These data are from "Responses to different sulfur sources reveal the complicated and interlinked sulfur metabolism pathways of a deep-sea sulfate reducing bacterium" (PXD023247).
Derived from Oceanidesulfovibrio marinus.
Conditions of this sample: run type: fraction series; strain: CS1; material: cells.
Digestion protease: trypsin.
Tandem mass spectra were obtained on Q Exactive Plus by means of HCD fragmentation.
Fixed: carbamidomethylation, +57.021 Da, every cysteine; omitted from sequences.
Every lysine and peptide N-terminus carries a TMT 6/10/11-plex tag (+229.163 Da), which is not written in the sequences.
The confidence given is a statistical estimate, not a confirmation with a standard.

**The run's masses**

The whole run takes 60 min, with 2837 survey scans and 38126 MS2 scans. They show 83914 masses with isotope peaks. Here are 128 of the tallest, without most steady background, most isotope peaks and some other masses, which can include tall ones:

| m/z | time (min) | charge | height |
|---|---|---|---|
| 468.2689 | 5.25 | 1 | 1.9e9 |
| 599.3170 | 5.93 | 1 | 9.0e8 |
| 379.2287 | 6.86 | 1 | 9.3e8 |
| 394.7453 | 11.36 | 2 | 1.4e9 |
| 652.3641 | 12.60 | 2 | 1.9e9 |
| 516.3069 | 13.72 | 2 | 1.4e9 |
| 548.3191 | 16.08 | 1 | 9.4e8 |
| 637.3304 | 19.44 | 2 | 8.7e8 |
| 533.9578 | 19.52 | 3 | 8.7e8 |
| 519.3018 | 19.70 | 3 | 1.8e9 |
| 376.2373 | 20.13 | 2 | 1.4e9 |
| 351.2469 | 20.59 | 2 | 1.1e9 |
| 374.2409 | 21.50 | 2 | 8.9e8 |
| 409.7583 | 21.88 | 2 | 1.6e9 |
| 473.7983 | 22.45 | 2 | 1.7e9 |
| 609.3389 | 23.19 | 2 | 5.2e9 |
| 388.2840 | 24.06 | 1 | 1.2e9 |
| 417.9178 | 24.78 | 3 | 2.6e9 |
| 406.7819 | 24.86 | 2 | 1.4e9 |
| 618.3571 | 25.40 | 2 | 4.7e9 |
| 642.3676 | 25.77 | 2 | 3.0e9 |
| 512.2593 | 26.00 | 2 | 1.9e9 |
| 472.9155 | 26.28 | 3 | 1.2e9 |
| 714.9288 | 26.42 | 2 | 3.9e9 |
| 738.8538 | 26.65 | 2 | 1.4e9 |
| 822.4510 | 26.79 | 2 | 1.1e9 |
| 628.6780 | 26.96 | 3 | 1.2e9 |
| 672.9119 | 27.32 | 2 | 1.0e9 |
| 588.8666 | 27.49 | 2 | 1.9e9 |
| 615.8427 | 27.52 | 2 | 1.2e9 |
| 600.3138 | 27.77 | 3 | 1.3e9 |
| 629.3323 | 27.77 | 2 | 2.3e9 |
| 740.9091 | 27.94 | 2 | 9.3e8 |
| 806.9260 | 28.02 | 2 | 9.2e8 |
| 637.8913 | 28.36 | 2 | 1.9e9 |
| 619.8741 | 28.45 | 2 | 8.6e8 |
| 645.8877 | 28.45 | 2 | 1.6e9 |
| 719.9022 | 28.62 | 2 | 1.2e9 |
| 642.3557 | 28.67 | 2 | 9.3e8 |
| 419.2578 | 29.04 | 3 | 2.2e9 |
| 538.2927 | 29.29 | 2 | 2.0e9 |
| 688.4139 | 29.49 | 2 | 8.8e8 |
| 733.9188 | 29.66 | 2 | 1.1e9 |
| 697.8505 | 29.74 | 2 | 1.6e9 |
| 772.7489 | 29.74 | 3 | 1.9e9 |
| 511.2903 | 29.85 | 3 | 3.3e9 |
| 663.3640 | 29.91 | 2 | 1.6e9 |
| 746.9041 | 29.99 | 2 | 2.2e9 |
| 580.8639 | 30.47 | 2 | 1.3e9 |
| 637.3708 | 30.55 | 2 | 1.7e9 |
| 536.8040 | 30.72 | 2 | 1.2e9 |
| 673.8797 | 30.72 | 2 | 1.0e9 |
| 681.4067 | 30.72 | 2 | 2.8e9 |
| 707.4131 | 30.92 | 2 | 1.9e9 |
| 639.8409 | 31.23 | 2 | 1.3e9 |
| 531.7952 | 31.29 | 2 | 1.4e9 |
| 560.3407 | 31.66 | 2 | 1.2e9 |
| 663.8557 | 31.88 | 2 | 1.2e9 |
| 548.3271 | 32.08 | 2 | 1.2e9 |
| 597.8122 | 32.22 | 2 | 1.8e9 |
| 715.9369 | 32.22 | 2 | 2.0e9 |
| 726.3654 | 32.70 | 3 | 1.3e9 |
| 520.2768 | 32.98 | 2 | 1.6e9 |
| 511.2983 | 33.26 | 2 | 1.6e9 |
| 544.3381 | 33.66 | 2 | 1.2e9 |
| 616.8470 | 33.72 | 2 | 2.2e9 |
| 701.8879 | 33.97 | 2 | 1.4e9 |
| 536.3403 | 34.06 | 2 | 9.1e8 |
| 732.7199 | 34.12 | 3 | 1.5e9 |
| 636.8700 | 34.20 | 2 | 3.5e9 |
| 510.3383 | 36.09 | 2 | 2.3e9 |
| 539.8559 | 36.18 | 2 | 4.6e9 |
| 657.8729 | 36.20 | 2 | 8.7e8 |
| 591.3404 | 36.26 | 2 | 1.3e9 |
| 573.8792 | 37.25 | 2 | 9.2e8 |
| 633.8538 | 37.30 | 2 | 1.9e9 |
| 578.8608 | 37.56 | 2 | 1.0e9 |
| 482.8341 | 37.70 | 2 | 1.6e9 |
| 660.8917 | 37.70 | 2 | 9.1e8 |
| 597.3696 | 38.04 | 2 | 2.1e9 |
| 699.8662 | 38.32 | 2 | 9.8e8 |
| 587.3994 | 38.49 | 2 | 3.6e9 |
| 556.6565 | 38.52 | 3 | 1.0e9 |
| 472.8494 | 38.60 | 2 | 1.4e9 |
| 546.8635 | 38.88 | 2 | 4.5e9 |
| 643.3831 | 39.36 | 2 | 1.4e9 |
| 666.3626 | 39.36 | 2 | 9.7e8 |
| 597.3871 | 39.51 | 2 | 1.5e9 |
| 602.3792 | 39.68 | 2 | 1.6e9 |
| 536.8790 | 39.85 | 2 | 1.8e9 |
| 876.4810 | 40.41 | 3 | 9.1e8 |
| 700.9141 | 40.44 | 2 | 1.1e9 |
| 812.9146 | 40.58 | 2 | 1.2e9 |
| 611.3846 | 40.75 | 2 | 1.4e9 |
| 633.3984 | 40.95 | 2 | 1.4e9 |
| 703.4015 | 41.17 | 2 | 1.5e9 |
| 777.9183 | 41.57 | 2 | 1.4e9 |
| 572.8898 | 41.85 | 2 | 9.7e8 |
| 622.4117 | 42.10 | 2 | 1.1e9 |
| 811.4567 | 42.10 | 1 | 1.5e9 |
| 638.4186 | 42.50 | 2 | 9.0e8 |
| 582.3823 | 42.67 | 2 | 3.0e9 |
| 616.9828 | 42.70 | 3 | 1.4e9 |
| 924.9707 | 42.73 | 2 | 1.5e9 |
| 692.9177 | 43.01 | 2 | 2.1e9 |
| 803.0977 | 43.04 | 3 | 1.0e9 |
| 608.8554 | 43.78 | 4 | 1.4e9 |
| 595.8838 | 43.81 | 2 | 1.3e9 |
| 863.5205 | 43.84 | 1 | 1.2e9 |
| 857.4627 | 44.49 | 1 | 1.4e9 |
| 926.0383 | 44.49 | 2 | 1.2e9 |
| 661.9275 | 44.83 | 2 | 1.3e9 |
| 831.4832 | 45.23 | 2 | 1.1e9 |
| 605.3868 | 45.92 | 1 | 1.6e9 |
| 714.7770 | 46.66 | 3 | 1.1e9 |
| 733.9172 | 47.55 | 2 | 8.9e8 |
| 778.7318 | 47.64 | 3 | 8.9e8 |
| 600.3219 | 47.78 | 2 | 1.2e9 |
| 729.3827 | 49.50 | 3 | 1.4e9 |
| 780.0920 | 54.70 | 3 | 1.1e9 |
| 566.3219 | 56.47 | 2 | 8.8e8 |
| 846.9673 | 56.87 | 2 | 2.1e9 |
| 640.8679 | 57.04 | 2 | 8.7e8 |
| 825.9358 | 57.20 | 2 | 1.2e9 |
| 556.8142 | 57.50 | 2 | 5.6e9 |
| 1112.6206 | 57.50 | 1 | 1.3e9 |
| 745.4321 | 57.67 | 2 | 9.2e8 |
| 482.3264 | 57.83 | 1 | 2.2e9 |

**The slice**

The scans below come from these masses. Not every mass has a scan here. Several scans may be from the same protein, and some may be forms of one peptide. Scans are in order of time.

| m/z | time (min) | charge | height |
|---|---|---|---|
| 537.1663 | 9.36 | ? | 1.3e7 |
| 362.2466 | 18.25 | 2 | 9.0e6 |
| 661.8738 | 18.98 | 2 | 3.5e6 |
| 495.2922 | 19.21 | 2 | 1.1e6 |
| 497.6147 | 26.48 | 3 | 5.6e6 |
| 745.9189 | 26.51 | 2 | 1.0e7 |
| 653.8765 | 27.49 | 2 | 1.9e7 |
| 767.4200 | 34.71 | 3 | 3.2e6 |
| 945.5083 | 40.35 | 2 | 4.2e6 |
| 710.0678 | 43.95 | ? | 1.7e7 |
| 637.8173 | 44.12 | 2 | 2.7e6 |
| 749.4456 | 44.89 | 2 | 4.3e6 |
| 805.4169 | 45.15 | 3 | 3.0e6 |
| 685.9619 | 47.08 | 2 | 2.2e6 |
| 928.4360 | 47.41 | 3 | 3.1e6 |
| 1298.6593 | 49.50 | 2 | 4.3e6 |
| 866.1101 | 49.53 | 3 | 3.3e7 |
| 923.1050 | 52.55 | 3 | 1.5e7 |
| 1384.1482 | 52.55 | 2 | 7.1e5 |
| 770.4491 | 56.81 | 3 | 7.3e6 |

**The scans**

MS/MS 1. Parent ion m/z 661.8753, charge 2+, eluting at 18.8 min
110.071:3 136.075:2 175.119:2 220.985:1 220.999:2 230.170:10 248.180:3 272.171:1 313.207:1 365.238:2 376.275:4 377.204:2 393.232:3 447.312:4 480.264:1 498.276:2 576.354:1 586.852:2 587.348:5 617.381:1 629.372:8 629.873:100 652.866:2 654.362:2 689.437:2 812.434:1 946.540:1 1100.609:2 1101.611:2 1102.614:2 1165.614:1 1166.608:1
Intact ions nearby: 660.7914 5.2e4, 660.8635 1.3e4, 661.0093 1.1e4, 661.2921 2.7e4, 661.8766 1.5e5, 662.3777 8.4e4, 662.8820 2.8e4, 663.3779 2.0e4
Top candidate: M[Oxidation]QELEAK (confidence 90%)
Peak labels: {"230.170": "tag ion", "376.275": "y1", "377.204": "b1", "447.312": "y2", "576.354": "y3", "629.873": "prec-64^2", "652.866": "prec-18^2", "689.437": "y4", "812.434": "b5-64", "946.540": "y6"}

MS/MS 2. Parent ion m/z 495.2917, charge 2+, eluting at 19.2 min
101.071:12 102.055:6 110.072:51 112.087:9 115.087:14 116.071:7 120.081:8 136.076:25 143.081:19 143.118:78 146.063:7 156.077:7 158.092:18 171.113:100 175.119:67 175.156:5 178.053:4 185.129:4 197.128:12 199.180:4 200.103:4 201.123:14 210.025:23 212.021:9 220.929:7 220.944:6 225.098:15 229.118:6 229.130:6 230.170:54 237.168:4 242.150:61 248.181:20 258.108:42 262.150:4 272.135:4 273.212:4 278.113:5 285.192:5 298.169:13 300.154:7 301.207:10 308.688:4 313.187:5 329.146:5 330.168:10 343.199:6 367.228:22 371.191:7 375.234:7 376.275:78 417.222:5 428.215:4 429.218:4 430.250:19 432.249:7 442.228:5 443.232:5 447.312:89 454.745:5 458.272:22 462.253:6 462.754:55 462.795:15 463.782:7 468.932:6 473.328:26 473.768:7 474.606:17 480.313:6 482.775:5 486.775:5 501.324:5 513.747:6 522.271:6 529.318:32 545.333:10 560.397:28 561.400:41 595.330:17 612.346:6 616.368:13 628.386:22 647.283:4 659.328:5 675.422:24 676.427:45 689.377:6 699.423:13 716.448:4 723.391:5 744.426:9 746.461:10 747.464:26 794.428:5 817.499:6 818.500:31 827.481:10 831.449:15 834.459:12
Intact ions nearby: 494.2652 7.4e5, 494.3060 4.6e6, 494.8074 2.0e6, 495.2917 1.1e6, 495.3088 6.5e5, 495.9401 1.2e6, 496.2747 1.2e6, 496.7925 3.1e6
Top candidate: AMLAQAR (confidence 80%)
Peak labels: {"101.071": "imm(Q)", "112.087": "imm(R-17)", "158.092": "y1-17", "175.119": "y1", "229.130": "y2-17", "230.170": "tag ion", "273.212": "a1", "301.207": "b1", "432.249": "b2", "486.775": "prec-17^2", "545.333": "b3", "616.368": "b4", "689.377": "y6", "744.426": "b5"}
Probably co-isolated: AEVVAQHM[Oxidation]ISR (3+), giving y2 262.150, y3 375.234, b2 430.250, y4 522.271, b3 529.318, b4 628.386, y5 659.328, b5 699.423, b6 827.481

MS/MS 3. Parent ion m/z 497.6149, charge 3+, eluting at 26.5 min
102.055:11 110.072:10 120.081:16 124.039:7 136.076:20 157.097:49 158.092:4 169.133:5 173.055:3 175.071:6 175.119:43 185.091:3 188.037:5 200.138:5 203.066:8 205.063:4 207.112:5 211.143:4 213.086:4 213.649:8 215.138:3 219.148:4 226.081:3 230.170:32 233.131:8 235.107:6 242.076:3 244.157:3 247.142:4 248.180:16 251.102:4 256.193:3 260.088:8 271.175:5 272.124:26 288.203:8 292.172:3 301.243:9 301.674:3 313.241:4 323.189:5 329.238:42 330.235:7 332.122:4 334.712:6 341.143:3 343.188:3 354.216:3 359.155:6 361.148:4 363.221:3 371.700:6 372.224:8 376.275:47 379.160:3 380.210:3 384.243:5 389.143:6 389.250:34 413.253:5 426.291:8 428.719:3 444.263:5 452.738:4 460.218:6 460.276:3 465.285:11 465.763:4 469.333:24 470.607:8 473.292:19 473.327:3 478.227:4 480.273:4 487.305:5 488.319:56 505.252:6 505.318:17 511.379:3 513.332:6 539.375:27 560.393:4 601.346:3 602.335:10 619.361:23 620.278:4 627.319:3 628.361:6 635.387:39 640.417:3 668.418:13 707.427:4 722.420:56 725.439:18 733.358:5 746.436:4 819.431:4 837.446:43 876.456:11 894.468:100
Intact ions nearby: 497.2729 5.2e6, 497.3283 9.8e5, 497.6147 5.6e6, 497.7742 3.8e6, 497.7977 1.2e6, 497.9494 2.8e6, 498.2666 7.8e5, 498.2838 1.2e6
Top candidate: VPLEGM[Oxidation]NEK (confidence 99%)
Peak labels: {"102.055": "imm(E)", "230.170": "tag ion", "244.157": "y2-18^2", "301.243": "a1", "301.674": "y3-17^2", "329.238": "b1", "376.275": "y1", "426.291": "b2", "487.305": "y2-18", "505.318": "y2", "511.379": "a3", "539.375": "b3", "601.346": "y3-18", "602.335": "y3-17", "619.361": "y3", "668.418": "b4", "707.427": "b5-18", "725.439": "b5"}

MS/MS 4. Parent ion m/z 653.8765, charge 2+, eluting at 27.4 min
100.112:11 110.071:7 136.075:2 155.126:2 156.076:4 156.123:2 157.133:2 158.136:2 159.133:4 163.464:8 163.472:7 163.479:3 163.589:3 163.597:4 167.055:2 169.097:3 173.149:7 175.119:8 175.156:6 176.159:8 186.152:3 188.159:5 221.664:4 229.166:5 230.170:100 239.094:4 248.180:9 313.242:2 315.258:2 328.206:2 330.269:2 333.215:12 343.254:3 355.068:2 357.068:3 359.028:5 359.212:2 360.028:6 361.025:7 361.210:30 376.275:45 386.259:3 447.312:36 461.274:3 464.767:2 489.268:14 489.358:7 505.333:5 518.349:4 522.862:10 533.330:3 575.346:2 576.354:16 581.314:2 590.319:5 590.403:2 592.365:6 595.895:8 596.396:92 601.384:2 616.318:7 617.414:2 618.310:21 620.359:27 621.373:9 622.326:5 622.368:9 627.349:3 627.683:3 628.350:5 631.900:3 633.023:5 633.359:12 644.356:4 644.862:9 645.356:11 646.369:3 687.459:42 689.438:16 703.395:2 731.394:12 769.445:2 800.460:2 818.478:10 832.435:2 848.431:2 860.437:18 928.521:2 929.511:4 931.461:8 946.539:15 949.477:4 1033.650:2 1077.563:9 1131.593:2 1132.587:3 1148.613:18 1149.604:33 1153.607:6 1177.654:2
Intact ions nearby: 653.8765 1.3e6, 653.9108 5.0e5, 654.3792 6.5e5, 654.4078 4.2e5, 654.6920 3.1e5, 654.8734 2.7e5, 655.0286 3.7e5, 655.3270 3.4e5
Compared with scan 1, the neutral mass is about 16.00 Da lighter. Shared peaks include scan 1's y1, y2, y3, y4 and y6. Moved by the same mass: that scan's b1 to 361.210.
Top candidate: MQELEAK (confidence 99%)
Peak labels: {"230.170": "tag ion", "333.215": "a1", "361.210": "b1", "376.275": "y1", "447.312": "y2", "461.274": "a2", "464.767": "y6-18^2", "489.268": "b2", "576.354": "y3", "590.319": "a3", "618.310": "b3", "645.356": "prec-17^2", "689.438": "y4", "703.395": "a4", "731.394": "b4", "818.478": "y5", "860.437": "b5", "928.521": "y6-18", "929.511": "y6-17", "946.539": "y6"}

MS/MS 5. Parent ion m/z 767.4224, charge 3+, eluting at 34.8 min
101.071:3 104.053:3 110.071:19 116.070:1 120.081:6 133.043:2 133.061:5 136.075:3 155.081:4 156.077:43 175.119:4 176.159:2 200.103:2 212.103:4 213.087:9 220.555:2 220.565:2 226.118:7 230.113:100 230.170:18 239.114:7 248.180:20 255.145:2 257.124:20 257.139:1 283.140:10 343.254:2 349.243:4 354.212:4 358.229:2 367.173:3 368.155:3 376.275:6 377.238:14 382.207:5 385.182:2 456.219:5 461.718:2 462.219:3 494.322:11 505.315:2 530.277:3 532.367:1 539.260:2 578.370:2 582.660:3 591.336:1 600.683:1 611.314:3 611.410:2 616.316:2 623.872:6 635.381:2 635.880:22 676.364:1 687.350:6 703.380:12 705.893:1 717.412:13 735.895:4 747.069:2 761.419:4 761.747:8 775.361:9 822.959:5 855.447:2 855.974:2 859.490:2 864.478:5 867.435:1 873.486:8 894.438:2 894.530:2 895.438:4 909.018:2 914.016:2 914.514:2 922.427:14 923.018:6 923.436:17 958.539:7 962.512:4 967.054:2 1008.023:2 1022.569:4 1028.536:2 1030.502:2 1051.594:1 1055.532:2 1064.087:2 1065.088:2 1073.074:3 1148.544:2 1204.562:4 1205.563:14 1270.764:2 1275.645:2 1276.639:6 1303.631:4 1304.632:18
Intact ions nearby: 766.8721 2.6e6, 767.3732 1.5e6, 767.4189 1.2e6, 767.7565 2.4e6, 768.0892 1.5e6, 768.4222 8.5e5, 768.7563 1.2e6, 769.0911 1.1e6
Top candidate: FPGVKPADYPNTVAQTH (confidence 99%)
Peak labels: {"101.071": "imm(Q)", "110.071": "imm(H)", "120.081": "imm(F)", "136.075": "imm(Y)", "156.077": "y1", "230.170": "tag ion", "239.114": "y2-18", "257.124": "y2", "349.243": "a1", "367.173": "y3-18", "368.155": "y3-17", "377.238": "b1", "385.182": "y3", "456.219": "y4", "494.322": "b5^2", "578.370": "b7^2", "611.314": "PNTVAQ internal", "611.410": "PGVK internal", "635.880": "b8^2", "717.412": "b9^2", "761.419": "prec-18^3", "761.747": "prec-17^3", "822.959": "b11^2", "864.478": "b12-18^2", "867.435": "y8", "873.486": "b12^2", "914.016": "b13-18^2", "914.514": "b13-18^2 13C", "923.018": "b13^2", "958.539": "b14^2", "962.512": "y16^2", "1022.569": "b15^2", "1030.502": "y9", "1064.087": "b16-18^2", "1270.764": "b8"}

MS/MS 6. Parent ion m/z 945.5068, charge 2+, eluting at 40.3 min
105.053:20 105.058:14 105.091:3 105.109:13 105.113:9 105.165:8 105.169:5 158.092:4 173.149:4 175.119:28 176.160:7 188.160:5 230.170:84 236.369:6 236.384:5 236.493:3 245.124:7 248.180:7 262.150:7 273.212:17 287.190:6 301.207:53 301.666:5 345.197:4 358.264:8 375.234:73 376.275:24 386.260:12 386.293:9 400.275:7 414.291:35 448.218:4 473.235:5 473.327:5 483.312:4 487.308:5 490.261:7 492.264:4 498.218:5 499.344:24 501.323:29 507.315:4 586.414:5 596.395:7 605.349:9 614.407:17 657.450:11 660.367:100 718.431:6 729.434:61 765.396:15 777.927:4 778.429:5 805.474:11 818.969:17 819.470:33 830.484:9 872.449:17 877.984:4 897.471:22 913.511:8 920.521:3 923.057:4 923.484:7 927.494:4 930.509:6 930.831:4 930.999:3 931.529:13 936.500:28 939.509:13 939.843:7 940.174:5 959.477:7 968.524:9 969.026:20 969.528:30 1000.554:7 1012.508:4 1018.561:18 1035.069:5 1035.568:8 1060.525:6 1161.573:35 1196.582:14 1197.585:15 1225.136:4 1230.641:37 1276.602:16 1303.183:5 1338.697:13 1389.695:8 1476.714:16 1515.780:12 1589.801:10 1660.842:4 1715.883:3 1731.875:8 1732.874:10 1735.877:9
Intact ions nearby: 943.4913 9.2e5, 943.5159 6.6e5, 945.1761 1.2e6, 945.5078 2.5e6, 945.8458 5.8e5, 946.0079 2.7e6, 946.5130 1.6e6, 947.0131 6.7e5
Top candidate: ALSIDTTSPDGIDLSR (confidence 99%)
Peak labels: {"158.092": "y1-17", "175.119": "y1", "230.170": "tag ion", "245.124": "y2-17", "262.150": "y2", "273.212": "a1", "301.207": "b1", "375.234": "y3", "386.293": "a2", "414.291": "b2", "473.235": "y4-17", "473.327": "a3", "483.312": "b3-18", "490.261": "y4", "498.218": "PDGID internal", "501.323": "b3", "586.414": "a4", "596.395": "b4-18", "614.407": "b4", "660.367": "y6", "729.434": "b5", "830.484": "b6", "872.449": "y8", "913.511": "b7-18", "931.529": "b7", "936.500": "prec-18^2", "959.477": "y9", "1000.554": "b8-18", "1018.561": "b8", "1060.525": "y10", "1161.573": "y11", "1230.641": "b10", "1276.602": "y12", "1389.695": "y13", "1476.714": "y14", "1515.780": "b13", "1589.801": "y15", "1715.883": "b15"}

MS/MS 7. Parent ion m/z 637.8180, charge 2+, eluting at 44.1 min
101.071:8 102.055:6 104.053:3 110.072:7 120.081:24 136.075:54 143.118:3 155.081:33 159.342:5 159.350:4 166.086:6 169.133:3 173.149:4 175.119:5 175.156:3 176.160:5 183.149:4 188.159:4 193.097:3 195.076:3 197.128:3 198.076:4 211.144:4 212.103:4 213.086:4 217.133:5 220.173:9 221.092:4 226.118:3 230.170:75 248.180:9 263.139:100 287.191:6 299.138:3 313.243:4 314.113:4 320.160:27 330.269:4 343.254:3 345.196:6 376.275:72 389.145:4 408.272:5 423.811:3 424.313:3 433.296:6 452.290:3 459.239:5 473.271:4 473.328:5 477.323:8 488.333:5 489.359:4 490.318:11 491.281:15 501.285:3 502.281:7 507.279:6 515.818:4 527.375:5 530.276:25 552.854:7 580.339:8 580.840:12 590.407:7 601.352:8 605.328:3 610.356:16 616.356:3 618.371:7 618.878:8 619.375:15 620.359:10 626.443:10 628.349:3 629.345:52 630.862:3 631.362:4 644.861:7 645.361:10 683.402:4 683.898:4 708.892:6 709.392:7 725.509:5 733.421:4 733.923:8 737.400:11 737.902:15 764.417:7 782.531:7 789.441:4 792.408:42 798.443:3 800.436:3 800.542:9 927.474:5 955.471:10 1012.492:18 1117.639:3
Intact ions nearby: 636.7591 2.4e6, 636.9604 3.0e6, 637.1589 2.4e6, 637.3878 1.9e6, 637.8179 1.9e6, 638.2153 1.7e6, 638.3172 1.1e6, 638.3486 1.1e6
Top candidate: DNAVYYGPF (confidence 99%)
Peak labels: {"120.081": "imm(F)", "136.075": "imm(Y)", "166.086": "y1", "230.170": "tag ion", "263.139": "y2", "320.160": "y3", "345.196": "b1", "459.239": "b2", "502.281": "a3", "530.276": "b3", "601.352": "a4", "629.345": "b4", "764.417": "a5", "792.408": "b5", "927.474": "a6", "955.471": "b6", "1012.492": "b7"}

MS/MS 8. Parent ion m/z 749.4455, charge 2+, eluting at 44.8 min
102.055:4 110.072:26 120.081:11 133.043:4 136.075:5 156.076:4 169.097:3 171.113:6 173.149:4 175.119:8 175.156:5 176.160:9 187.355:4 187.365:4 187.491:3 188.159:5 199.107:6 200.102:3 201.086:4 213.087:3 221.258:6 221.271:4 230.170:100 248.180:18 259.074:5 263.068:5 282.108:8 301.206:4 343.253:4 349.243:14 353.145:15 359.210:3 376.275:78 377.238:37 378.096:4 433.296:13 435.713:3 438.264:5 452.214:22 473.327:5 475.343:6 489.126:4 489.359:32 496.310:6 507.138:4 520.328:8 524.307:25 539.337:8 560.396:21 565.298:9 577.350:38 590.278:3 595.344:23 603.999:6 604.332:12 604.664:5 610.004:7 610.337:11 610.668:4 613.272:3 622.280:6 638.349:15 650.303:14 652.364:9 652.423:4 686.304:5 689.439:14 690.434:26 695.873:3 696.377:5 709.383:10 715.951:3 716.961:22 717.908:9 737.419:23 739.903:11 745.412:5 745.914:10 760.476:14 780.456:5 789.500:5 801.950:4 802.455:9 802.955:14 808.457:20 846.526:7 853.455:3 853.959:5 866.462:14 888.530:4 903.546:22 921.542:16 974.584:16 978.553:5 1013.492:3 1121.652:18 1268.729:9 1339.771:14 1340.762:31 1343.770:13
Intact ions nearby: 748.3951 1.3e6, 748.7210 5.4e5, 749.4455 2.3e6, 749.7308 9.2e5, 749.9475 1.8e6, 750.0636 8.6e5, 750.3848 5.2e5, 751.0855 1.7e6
Top candidate: FFAGGVIGSGK (confidence 99%)
Peak labels: {"120.081": "imm(F)", "230.170": "tag ion", "349.243": "a1", "376.275": "y1", "377.238": "b1", "433.296": "y2", "496.310": "a2", "520.328": "y3", "524.307": "b2", "577.350": "y4", "595.344": "b3", "652.364": "b4", "690.434": "y5", "709.383": "b5", "780.456": "a6", "789.500": "y6", "808.457": "b6", "846.526": "y7", "903.546": "y8", "921.542": "b7", "974.584": "y9", "978.553": "b8", "1121.652": "y10"}

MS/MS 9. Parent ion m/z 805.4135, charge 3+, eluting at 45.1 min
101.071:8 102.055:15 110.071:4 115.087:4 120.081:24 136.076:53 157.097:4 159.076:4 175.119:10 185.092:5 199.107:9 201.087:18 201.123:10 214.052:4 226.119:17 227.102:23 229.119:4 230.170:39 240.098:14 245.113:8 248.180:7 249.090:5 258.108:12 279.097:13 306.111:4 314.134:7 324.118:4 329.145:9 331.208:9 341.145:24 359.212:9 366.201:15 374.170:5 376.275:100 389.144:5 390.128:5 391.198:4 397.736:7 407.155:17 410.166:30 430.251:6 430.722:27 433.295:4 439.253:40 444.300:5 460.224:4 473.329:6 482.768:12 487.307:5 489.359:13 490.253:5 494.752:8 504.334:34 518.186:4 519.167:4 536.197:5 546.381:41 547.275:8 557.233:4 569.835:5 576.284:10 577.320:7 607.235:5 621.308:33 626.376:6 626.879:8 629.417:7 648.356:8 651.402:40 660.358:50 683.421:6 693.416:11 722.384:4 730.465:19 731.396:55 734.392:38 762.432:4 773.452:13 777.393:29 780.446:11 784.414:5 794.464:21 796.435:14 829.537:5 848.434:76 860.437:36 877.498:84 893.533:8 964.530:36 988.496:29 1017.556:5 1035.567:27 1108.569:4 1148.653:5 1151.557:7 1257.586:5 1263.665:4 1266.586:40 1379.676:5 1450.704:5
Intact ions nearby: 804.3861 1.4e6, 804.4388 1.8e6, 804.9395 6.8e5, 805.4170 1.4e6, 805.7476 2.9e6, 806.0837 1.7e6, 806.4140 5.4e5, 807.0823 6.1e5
Top candidate: EMGLAEQYDIASPEFQK (confidence 99%)
Peak labels: {"101.071": "imm(Q)", "102.055": "imm(E)", "120.081": "imm(F)", "136.076": "imm(Y)", "157.097": "SP-28 internal", "159.076": "AS internal", "185.092": "SP internal", "199.107": "PE-28 internal", "201.087": "AE internal", "201.123": "DI-28 internal", "227.102": "PE internal", "229.119": "DI internal", "230.170": "tag ion", "240.098": "EQ-18 internal", "258.108": "EQ internal", "279.097": "YD internal", "314.134": "SPE internal", "329.145": "AEQ internal", "359.212": "b1", "374.170": "PEF internal", "376.275": "y1", "407.155": "QYD internal", "430.251": "y5-18^2", "439.253": "y5^2", "482.768": "y6^2", "487.307": "y2-17", "490.253": "b2", "504.334": "y2", "536.197": "EQYD internal", "547.275": "b3", "651.402": "y3", "660.358": "b4", "731.396": "b5", "762.432": "y4-18", "780.446": "y4", "860.437": "b6", "877.498": "y5", "964.530": "y6", "988.496": "b7", "1017.556": "y7-18", "1035.567": "y7", "1148.653": "y8", "1151.557": "b8", "1266.586": "b9", "1379.676": "b10", "1450.704": "b11"}

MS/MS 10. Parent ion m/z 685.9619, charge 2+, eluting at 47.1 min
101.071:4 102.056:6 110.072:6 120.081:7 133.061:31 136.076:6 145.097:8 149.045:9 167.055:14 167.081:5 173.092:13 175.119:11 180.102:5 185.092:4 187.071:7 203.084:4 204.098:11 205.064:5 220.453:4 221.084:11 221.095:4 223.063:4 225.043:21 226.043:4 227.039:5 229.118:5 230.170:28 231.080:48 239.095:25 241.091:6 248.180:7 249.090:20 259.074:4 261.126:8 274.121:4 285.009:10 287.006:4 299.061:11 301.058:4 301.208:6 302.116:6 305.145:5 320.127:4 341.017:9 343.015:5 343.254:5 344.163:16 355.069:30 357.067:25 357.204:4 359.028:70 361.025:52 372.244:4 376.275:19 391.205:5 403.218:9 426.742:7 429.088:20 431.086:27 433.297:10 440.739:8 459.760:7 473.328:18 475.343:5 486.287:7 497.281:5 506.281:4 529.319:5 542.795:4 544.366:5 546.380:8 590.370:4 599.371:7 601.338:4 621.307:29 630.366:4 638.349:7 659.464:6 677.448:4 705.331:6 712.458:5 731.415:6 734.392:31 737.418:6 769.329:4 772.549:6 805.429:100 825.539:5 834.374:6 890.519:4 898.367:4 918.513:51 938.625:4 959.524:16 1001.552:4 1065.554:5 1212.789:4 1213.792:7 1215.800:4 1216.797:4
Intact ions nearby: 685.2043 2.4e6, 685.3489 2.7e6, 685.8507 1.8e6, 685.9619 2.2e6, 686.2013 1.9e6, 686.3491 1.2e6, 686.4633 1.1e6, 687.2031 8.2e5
Top candidate: AANIILLGK (confidence 90%)
Peak labels: {"230.170": "tag ion", "301.208": "b1", "372.244": "b2", "376.275": "y1", "433.297": "y2", "486.287": "b3", "546.380": "y3", "599.371": "b4", "659.464": "y4", "677.448": "prec-17^2", "712.458": "b5", "772.549": "y5", "825.539": "b6", "938.625": "b7"}

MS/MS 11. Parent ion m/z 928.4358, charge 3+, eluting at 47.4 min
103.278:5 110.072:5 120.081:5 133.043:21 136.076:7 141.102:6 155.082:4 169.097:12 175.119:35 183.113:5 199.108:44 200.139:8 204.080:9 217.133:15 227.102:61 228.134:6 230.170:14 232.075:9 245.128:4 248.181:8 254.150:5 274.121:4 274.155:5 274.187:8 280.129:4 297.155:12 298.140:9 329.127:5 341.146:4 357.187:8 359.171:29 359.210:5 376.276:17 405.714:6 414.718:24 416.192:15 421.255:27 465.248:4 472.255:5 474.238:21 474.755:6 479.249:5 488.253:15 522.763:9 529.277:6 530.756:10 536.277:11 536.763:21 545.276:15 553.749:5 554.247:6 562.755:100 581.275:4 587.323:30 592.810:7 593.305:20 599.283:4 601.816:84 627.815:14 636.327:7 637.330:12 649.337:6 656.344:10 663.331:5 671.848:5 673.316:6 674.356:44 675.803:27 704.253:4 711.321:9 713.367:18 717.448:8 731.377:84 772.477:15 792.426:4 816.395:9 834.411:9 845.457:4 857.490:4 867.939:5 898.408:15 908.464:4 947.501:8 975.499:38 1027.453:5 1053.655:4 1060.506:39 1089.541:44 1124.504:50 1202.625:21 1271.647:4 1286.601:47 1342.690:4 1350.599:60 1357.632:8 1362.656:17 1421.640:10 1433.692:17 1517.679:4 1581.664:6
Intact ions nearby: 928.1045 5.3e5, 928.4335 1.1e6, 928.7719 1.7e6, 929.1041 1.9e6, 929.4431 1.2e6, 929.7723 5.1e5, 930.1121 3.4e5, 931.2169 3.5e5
Top candidate: EDLSGPFNLCAPEPENM[Oxidation]TDFVR (confidence 99%)
Peak labels: {"120.081": "imm(F)", "133.043": "imm(C(cam))", "141.102": "AP-28 internal", "155.082": "GP internal", "169.097": "AP internal", "175.119": "y1", "199.108": "PE-28 internal", "200.139": "NL-28 internal", "204.080": "CA-28 internal", "217.133": "PF-28 internal", "227.102": "PE internal", "228.134": "NL internal", "230.170": "tag ion", "232.075": "CA internal", "245.128": "PF internal", "274.121": "LC internal", "274.187": "y2", "280.129": "APE-18 internal", "298.140": "APE internal", "329.127": "CAP internal", "341.146": "PEN internal", "359.171": "PFN internal", "359.210": "b1", "416.192": "GPFN internal", "421.255": "y3", "472.255": "PFNL internal", "474.238": "b2", "530.756": "y9-64^2", "553.749": "y9-18^2", "554.247": "y9-17^2", "562.755": "y9^2", "587.323": "b3", "637.330": "y5", "656.344": "b4-18", "674.356": "b4", "675.803": "y11^2", "704.253": "PENM[Oxidation]TD internal", "711.321": "y12^2", "713.367": "b5-18", "731.377": "b5", "834.411": "y7-64", "898.408": "y7", "947.501": "a7", "975.499": "b7", "1027.453": "y8", "1060.506": "y9-64", "1089.541": "b8", "1124.504": "y9", "1202.625": "b9", "1286.601": "y11-64", "1350.599": "y11", "1357.632": "y12-64", "1362.656": "b10", "1421.640": "y12", "1433.692": "b11", "1581.664": "y13"}

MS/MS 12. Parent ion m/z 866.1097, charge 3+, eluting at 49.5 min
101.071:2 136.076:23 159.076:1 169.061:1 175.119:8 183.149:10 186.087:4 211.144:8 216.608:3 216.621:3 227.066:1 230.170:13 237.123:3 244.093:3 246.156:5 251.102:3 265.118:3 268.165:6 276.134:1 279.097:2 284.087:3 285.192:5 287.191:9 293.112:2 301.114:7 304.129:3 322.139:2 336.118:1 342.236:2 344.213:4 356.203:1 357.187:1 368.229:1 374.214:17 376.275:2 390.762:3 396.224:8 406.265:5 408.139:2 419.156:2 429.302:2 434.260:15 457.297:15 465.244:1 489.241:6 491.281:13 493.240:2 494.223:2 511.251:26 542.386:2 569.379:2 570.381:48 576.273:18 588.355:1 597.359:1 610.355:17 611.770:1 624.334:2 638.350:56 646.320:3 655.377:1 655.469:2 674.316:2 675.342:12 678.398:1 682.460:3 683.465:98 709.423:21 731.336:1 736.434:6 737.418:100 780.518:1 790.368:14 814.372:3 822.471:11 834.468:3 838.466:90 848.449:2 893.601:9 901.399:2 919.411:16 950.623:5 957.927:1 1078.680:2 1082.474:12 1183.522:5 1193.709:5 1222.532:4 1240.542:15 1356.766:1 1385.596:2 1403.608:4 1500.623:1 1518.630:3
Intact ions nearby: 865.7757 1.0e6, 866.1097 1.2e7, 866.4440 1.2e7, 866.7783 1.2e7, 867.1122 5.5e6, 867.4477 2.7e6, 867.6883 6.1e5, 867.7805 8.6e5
Top candidate: NLIIPLGQDYGTYEDVSDQAR (confidence 99%)
Peak labels: {"101.071": "imm(Q)", "136.076": "imm(Y)", "159.076": "GT internal", "175.119": "y1", "183.149": "IP-28 internal", "186.087": "GQ internal", "211.144": "IP internal", "230.170": "tag ion", "237.123": "TY-28 internal", "244.093": "QD internal", "246.156": "y2", "251.102": "DY-28 internal", "265.118": "TY internal", "268.165": "PLG internal", "279.097": "DY internal", "293.112": "YE internal", "301.114": "GQD internal", "304.129": "YGT-18 internal", "322.139": "YGT internal", "336.118": "DYG internal", "344.213": "b1", "356.203": "y3-18", "357.187": "y3-17", "374.214": "y3", "396.224": "PLGQ internal", "408.139": "YED internal", "429.302": "a2", "457.297": "b2", "489.241": "y4", "511.251": "PLGQD internal", "542.386": "a3", "570.381": "b3", "576.273": "y5", "611.770": "y11-18^2", "655.469": "a4", "674.316": "PLGQDY internal", "675.342": "y6", "683.465": "b4", "780.518": "b5", "790.368": "y7", "893.601": "b6", "901.399": "y8-18", "919.411": "y8", "950.623": "b7", "1078.680": "b8", "1082.474": "y9", "1183.522": "y10", "1193.709": "b9", "1222.532": "y11-18", "1240.542": "y11", "1356.766": "b10", "1385.596": "y12-18", "1403.608": "y12", "1500.623": "y13-18", "1518.630": "y13"}

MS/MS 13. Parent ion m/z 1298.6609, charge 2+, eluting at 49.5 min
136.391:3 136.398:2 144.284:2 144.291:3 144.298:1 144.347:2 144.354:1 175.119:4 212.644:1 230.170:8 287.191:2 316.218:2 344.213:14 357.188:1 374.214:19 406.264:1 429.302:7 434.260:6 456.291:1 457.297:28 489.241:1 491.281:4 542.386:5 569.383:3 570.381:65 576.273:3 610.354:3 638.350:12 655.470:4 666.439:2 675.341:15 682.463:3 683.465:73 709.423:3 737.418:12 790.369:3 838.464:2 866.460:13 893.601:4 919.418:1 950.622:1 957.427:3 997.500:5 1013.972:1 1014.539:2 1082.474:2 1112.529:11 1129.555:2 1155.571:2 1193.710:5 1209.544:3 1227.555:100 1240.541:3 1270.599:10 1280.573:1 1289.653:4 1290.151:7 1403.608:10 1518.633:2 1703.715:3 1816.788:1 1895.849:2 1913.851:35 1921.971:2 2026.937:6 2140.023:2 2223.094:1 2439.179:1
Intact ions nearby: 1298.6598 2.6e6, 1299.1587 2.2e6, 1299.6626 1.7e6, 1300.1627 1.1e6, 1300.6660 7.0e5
The same neutral mass as scan 12, at another charge and at about the same time. Recurring here: that scan's y5, y6, y7, y8, y9, y11, y12 and y13.
Top candidate: NLIIPLGQDYGTYEDVSDQAR (confidence 99%)
Peak labels: {"175.119": "y1", "230.170": "tag ion", "316.218": "a1", "344.213": "b1", "357.188": "y3-17", "374.214": "y3", "429.302": "a2", "457.297": "b2", "489.241": "y4", "542.386": "a3", "570.381": "b3", "576.273": "y5", "655.470": "a4", "666.439": "b4-17", "675.341": "y6", "683.465": "b4", "790.369": "y7", "893.601": "b6", "919.418": "y8", "950.622": "b7", "957.427": "y17^2", "1013.972": "y18^2", "1082.474": "y9", "1193.710": "b9", "1240.541": "y11", "1289.653": "prec-18^2", "1290.151": "prec-17^2", "1403.608": "y12", "1518.633": "y13", "1703.715": "y15", "1816.788": "y16", "1895.849": "y17-18", "1913.851": "y17", "1921.971": "b15", "2026.937": "y18", "2140.023": "y19", "2223.094": "b18"}

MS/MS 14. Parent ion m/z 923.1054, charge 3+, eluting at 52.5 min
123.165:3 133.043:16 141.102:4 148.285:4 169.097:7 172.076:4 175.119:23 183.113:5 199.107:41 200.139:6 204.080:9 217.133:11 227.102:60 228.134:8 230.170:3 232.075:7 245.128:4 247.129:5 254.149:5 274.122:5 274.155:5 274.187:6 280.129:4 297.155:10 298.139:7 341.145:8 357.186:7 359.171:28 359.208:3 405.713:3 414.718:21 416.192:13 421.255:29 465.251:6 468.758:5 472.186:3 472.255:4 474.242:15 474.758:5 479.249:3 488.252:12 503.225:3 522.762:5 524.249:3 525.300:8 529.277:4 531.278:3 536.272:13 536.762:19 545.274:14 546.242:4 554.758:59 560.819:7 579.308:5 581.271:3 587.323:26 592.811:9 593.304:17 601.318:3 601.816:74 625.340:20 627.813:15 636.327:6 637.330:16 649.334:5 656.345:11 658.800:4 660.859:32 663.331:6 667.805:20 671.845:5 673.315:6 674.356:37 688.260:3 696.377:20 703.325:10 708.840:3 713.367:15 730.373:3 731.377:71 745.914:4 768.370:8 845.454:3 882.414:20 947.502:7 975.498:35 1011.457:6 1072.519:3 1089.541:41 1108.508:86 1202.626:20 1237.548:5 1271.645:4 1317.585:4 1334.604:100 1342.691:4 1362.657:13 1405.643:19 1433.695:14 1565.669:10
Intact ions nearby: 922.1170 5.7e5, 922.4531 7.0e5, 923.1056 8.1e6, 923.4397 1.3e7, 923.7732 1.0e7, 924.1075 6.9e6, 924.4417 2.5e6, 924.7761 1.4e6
Against scan 11, the neutral mass is about 15.99 Da lighter. Shared peaks include that scan's b8, b9, b10, b11, y1, y2, y3 and y5. Shifted by that mass, divided by the ion's charge: scan 11's y7 to 882.414, y8 to 1011.457, y9 to 1108.508, y9^2 to 554.758, y11 to 1334.604.
Top candidate: EDLSGPFNLCAPEPENMTDFVR (confidence 99%)
Peak labels: {"133.043": "imm(C(cam))", "141.102": "AP-28 internal", "169.097": "AP internal", "175.119": "y1", "199.107": "PE-28 internal", "200.139": "NL-28 internal", "204.080": "CA-28 internal", "217.133": "PF-28 internal", "227.102": "PE internal", "228.134": "NL internal", "230.170": "tag ion", "232.075": "CA internal", "245.128": "PF internal", "274.122": "LC internal", "274.187": "y2", "280.129": "APE-18 internal", "298.139": "APE internal", "341.145": "PEN internal", "359.171": "PFN internal", "359.208": "b1", "416.192": "GPFN internal", "421.255": "y3", "472.186": "PENM internal", "472.255": "PFNL internal", "474.242": "b2", "546.242": "y9-17^2", "554.758": "y9^2", "587.323": "b3", "637.330": "y5", "656.345": "b4-18", "658.800": "y11-18^2", "667.805": "y11^2", "674.356": "b4", "688.260": "PENMTD internal", "703.325": "y12^2", "713.367": "b5-18", "731.377": "b5", "768.370": "y6", "882.414": "y7", "947.502": "a7", "975.498": "b7", "1011.457": "y8", "1072.519": "b8-17", "1089.541": "b8", "1108.508": "y9", "1202.626": "b9", "1237.548": "y10", "1317.585": "y11-17", "1334.604": "y11", "1362.657": "b10", "1405.643": "y12", "1433.695": "b11", "1565.669": "y13"}

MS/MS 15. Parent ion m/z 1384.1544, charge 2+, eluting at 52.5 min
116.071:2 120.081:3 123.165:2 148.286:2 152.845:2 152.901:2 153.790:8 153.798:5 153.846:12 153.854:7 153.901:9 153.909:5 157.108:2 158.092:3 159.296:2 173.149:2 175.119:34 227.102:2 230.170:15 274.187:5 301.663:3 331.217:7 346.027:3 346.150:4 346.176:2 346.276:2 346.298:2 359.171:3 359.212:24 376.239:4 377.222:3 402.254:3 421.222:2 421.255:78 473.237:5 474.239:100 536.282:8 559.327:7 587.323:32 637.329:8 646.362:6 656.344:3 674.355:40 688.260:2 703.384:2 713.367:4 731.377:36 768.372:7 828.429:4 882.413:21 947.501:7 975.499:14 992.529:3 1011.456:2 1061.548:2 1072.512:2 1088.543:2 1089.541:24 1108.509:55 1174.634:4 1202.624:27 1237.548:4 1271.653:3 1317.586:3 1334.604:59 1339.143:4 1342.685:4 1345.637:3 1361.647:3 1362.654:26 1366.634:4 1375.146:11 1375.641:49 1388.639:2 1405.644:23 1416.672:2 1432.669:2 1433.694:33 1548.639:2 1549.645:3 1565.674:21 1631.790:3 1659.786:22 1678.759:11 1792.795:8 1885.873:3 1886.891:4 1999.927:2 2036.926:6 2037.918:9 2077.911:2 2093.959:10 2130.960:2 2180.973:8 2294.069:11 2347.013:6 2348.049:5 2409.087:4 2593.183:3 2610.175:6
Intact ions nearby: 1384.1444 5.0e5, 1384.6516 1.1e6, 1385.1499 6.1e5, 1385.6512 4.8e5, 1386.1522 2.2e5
Same neutral mass as scan 14, in a different charge state and at about the same time. Recurring here: that scan's y6, y7, y8, y9, y10, y11, y12 and y13.
Top candidate: EDLSGPFNLCAPEPENMTDFVR (confidence 99%)
Peak labels: {"120.081": "imm(F)", "157.108": "y1-18", "158.092": "y1-17", "175.119": "y1", "227.102": "PE internal", "230.170": "tag ion", "274.187": "y2", "331.217": "a1", "359.171": "PFN internal", "359.212": "b1", "421.255": "y3", "474.239": "b2", "536.282": "y4", "559.327": "a3", "587.323": "b3", "637.329": "y5", "646.362": "a4", "656.344": "b4-18", "674.355": "b4", "688.260": "PENMTD internal", "703.384": "a5", "713.367": "b5-18", "731.377": "b5", "768.372": "y6", "828.429": "b6", "882.413": "y7", "947.501": "a7", "975.499": "b7", "1011.456": "y8", "1061.548": "a8", "1072.512": "b8-17", "1089.541": "b8", "1108.509": "y9", "1174.634": "a9", "1202.624": "b9", "1237.548": "y10", "1317.586": "y11-17", "1334.604": "y11", "1345.637": "b10-17", "1362.654": "b10", "1375.146": "prec-18^2", "1375.641": "prec-17^2", "1405.644": "y12", "1416.672": "b11-17", "1433.694": "b11", "1548.639": "y13-17", "1549.645": "y13-17 13C", "1565.674": "y13", "1631.790": "a13", "1659.786": "b13", "1678.759": "y14", "1792.795": "y15", "1885.873": "b15", "1886.891": "b15 13C", "1999.927": "b16", "2036.926": "y17", "2037.918": "y17 13C", "2130.960": "b17", "2180.973": "y19", "2294.069": "y20", "2409.087": "y21", "2593.183": "b21"}

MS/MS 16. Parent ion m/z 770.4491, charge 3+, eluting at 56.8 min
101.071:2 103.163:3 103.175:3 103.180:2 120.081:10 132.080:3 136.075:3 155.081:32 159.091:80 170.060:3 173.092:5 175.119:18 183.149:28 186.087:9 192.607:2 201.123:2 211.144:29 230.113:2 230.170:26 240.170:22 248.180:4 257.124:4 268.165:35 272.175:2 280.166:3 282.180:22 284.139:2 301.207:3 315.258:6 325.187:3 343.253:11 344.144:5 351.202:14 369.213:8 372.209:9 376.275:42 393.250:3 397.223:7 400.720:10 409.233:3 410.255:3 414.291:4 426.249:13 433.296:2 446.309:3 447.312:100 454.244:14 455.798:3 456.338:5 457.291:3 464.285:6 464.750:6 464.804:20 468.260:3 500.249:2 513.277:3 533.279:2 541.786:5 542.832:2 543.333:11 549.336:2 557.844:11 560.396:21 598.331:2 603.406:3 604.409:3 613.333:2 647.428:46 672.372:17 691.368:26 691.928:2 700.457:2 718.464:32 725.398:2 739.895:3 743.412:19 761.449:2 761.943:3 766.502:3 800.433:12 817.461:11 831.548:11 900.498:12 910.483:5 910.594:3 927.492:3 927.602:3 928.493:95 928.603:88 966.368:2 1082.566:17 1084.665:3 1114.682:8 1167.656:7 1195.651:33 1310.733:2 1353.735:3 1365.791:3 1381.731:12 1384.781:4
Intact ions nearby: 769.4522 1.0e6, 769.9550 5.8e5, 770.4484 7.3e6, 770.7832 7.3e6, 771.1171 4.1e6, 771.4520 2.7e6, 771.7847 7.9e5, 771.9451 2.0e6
Top candidate: ALEEAGQPGLWPLASIAK (confidence 99%)
Peak labels: {"101.071": "imm(Q)", "155.081": "PG internal", "159.091": "imm(W)", "183.149": "PL-28 internal", "186.087": "GQ internal", "201.123": "SI internal", "211.144": "PL internal", "230.170": "tag ion", "257.124": "AGQ internal", "268.165": "PGL internal", "282.180": "PLA internal", "284.139": "WP internal", "301.207": "b1", "369.213": "PLAS internal", "376.275": "y1", "397.223": "LWP internal", "414.291": "b2", "447.312": "y2", "454.244": "PGLW internal", "455.798": "y7-18^2", "464.804": "y7^2", "468.260": "WPLA internal", "543.333": "b3", "557.844": "y8^2", "560.396": "y3", "647.428": "y4", "672.372": "b4", "700.457": "y5-18", "718.464": "y5", "725.398": "b5-18", "743.412": "b5", "800.433": "b6", "831.548": "y6", "900.498": "a7", "910.483": "b7-18", "910.594": "y7-18", "928.493": "b7", "928.603": "y7", "1082.566": "b9", "1114.682": "y8", "1167.656": "a10", "1195.651": "b10", "1353.735": "a11", "1381.731": "b11"}

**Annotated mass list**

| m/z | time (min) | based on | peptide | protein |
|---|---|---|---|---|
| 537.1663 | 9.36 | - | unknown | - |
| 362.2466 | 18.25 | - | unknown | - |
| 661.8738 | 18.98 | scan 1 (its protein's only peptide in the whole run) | M[Oxidation]QELEAK | Flagellar motility protein MotE, a chaperone for MotC folding (A0ABX6NIM1) (rests on one peptide) |
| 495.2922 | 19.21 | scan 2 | AMLAQAR (uncertain) | uvrC, if the peptide is right |
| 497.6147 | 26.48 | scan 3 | VPLEGM[Oxidation]NEK | Linear amide C-N hydrolase (A0ABX6NGQ9) |
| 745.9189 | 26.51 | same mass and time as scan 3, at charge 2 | VPLEGM[Oxidation]NEK | Linear amide C-N hydrolase (A0ABX6NGQ9) |
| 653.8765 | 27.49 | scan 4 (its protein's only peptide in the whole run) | MQELEAK | Flagellar motility protein MotE, a chaperone for MotC folding (A0ABX6NIM1) (rests on one peptide) |
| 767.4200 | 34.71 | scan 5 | FPGVKPADYPNTVAQTH | Linear amide C-N hydrolase (A0ABX6NGQ9) |
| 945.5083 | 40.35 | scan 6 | ALSIDTTSPDGIDLSR | uvrC |
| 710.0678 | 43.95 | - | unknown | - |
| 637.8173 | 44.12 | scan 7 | DNAVYYGPF | uvrC |
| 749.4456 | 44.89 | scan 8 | FFAGGVIGSGK | TIGR01777 family protein (A0ABX6NIP3) |
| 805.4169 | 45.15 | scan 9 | EMGLAEQYDIASPEFQK | Adenylate/guanylate cyclase domain-containing protein (A0ABX6NHQ9) |
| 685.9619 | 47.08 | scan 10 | AANIILLGK | Adenylate/guanylate cyclase domain-containing protein (A0ABX6NHQ9) |
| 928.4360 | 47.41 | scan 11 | EDLSGPFNLCAPEPENM[Oxidation]TDFVR | TIGR01777 family protein (A0ABX6NIP3) |
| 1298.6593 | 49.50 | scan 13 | NLIIPLGQDYGTYEDVSDQAR | Linear amide C-N hydrolase (A0ABX6NGQ9) |
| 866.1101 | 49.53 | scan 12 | NLIIPLGQDYGTYEDVSDQAR | Linear amide C-N hydrolase (A0ABX6NGQ9) |
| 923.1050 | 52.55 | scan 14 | EDLSGPFNLCAPEPENMTDFVR | TIGR01777 family protein (A0ABX6NIP3) |
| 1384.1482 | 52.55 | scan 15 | EDLSGPFNLCAPEPENMTDFVR | TIGR01777 family protein (A0ABX6NIP3) |
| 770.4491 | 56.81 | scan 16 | ALEEAGQPGLWPLASIAK | uvrC |

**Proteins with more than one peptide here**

- Scans 3, 5, 12 and 13: 3 peptides of Linear amide C-N hydrolase (E8L03_12800, A0ABX6NGQ9). These scans cover residues 105-113, 129-145 and 359-379 of its 379 residues.
- Scans 6, 7 and 16: 3 peptides of UvrABC system protein C (uvrC, A0ABX6NEL7). These scans cover residues 2-17, 130-138 and 551-568 of its 693 residues. Scan 2 may belong here too.
- Scans 8, 11, 14 and 15: 2 peptides of TIGR01777 family protein (E8L03_17015, A0ABX6NIP3). These scans cover residues 197-207 and 229-250 of its 313 residues.
- Scans 9 and 10: 2 peptides of Adenylate/guanylate cyclase domain-containing protein (E8L03_14845, A0ABX6NHQ9). These scans cover residues 114-130 and 299-307 of its 425 residues.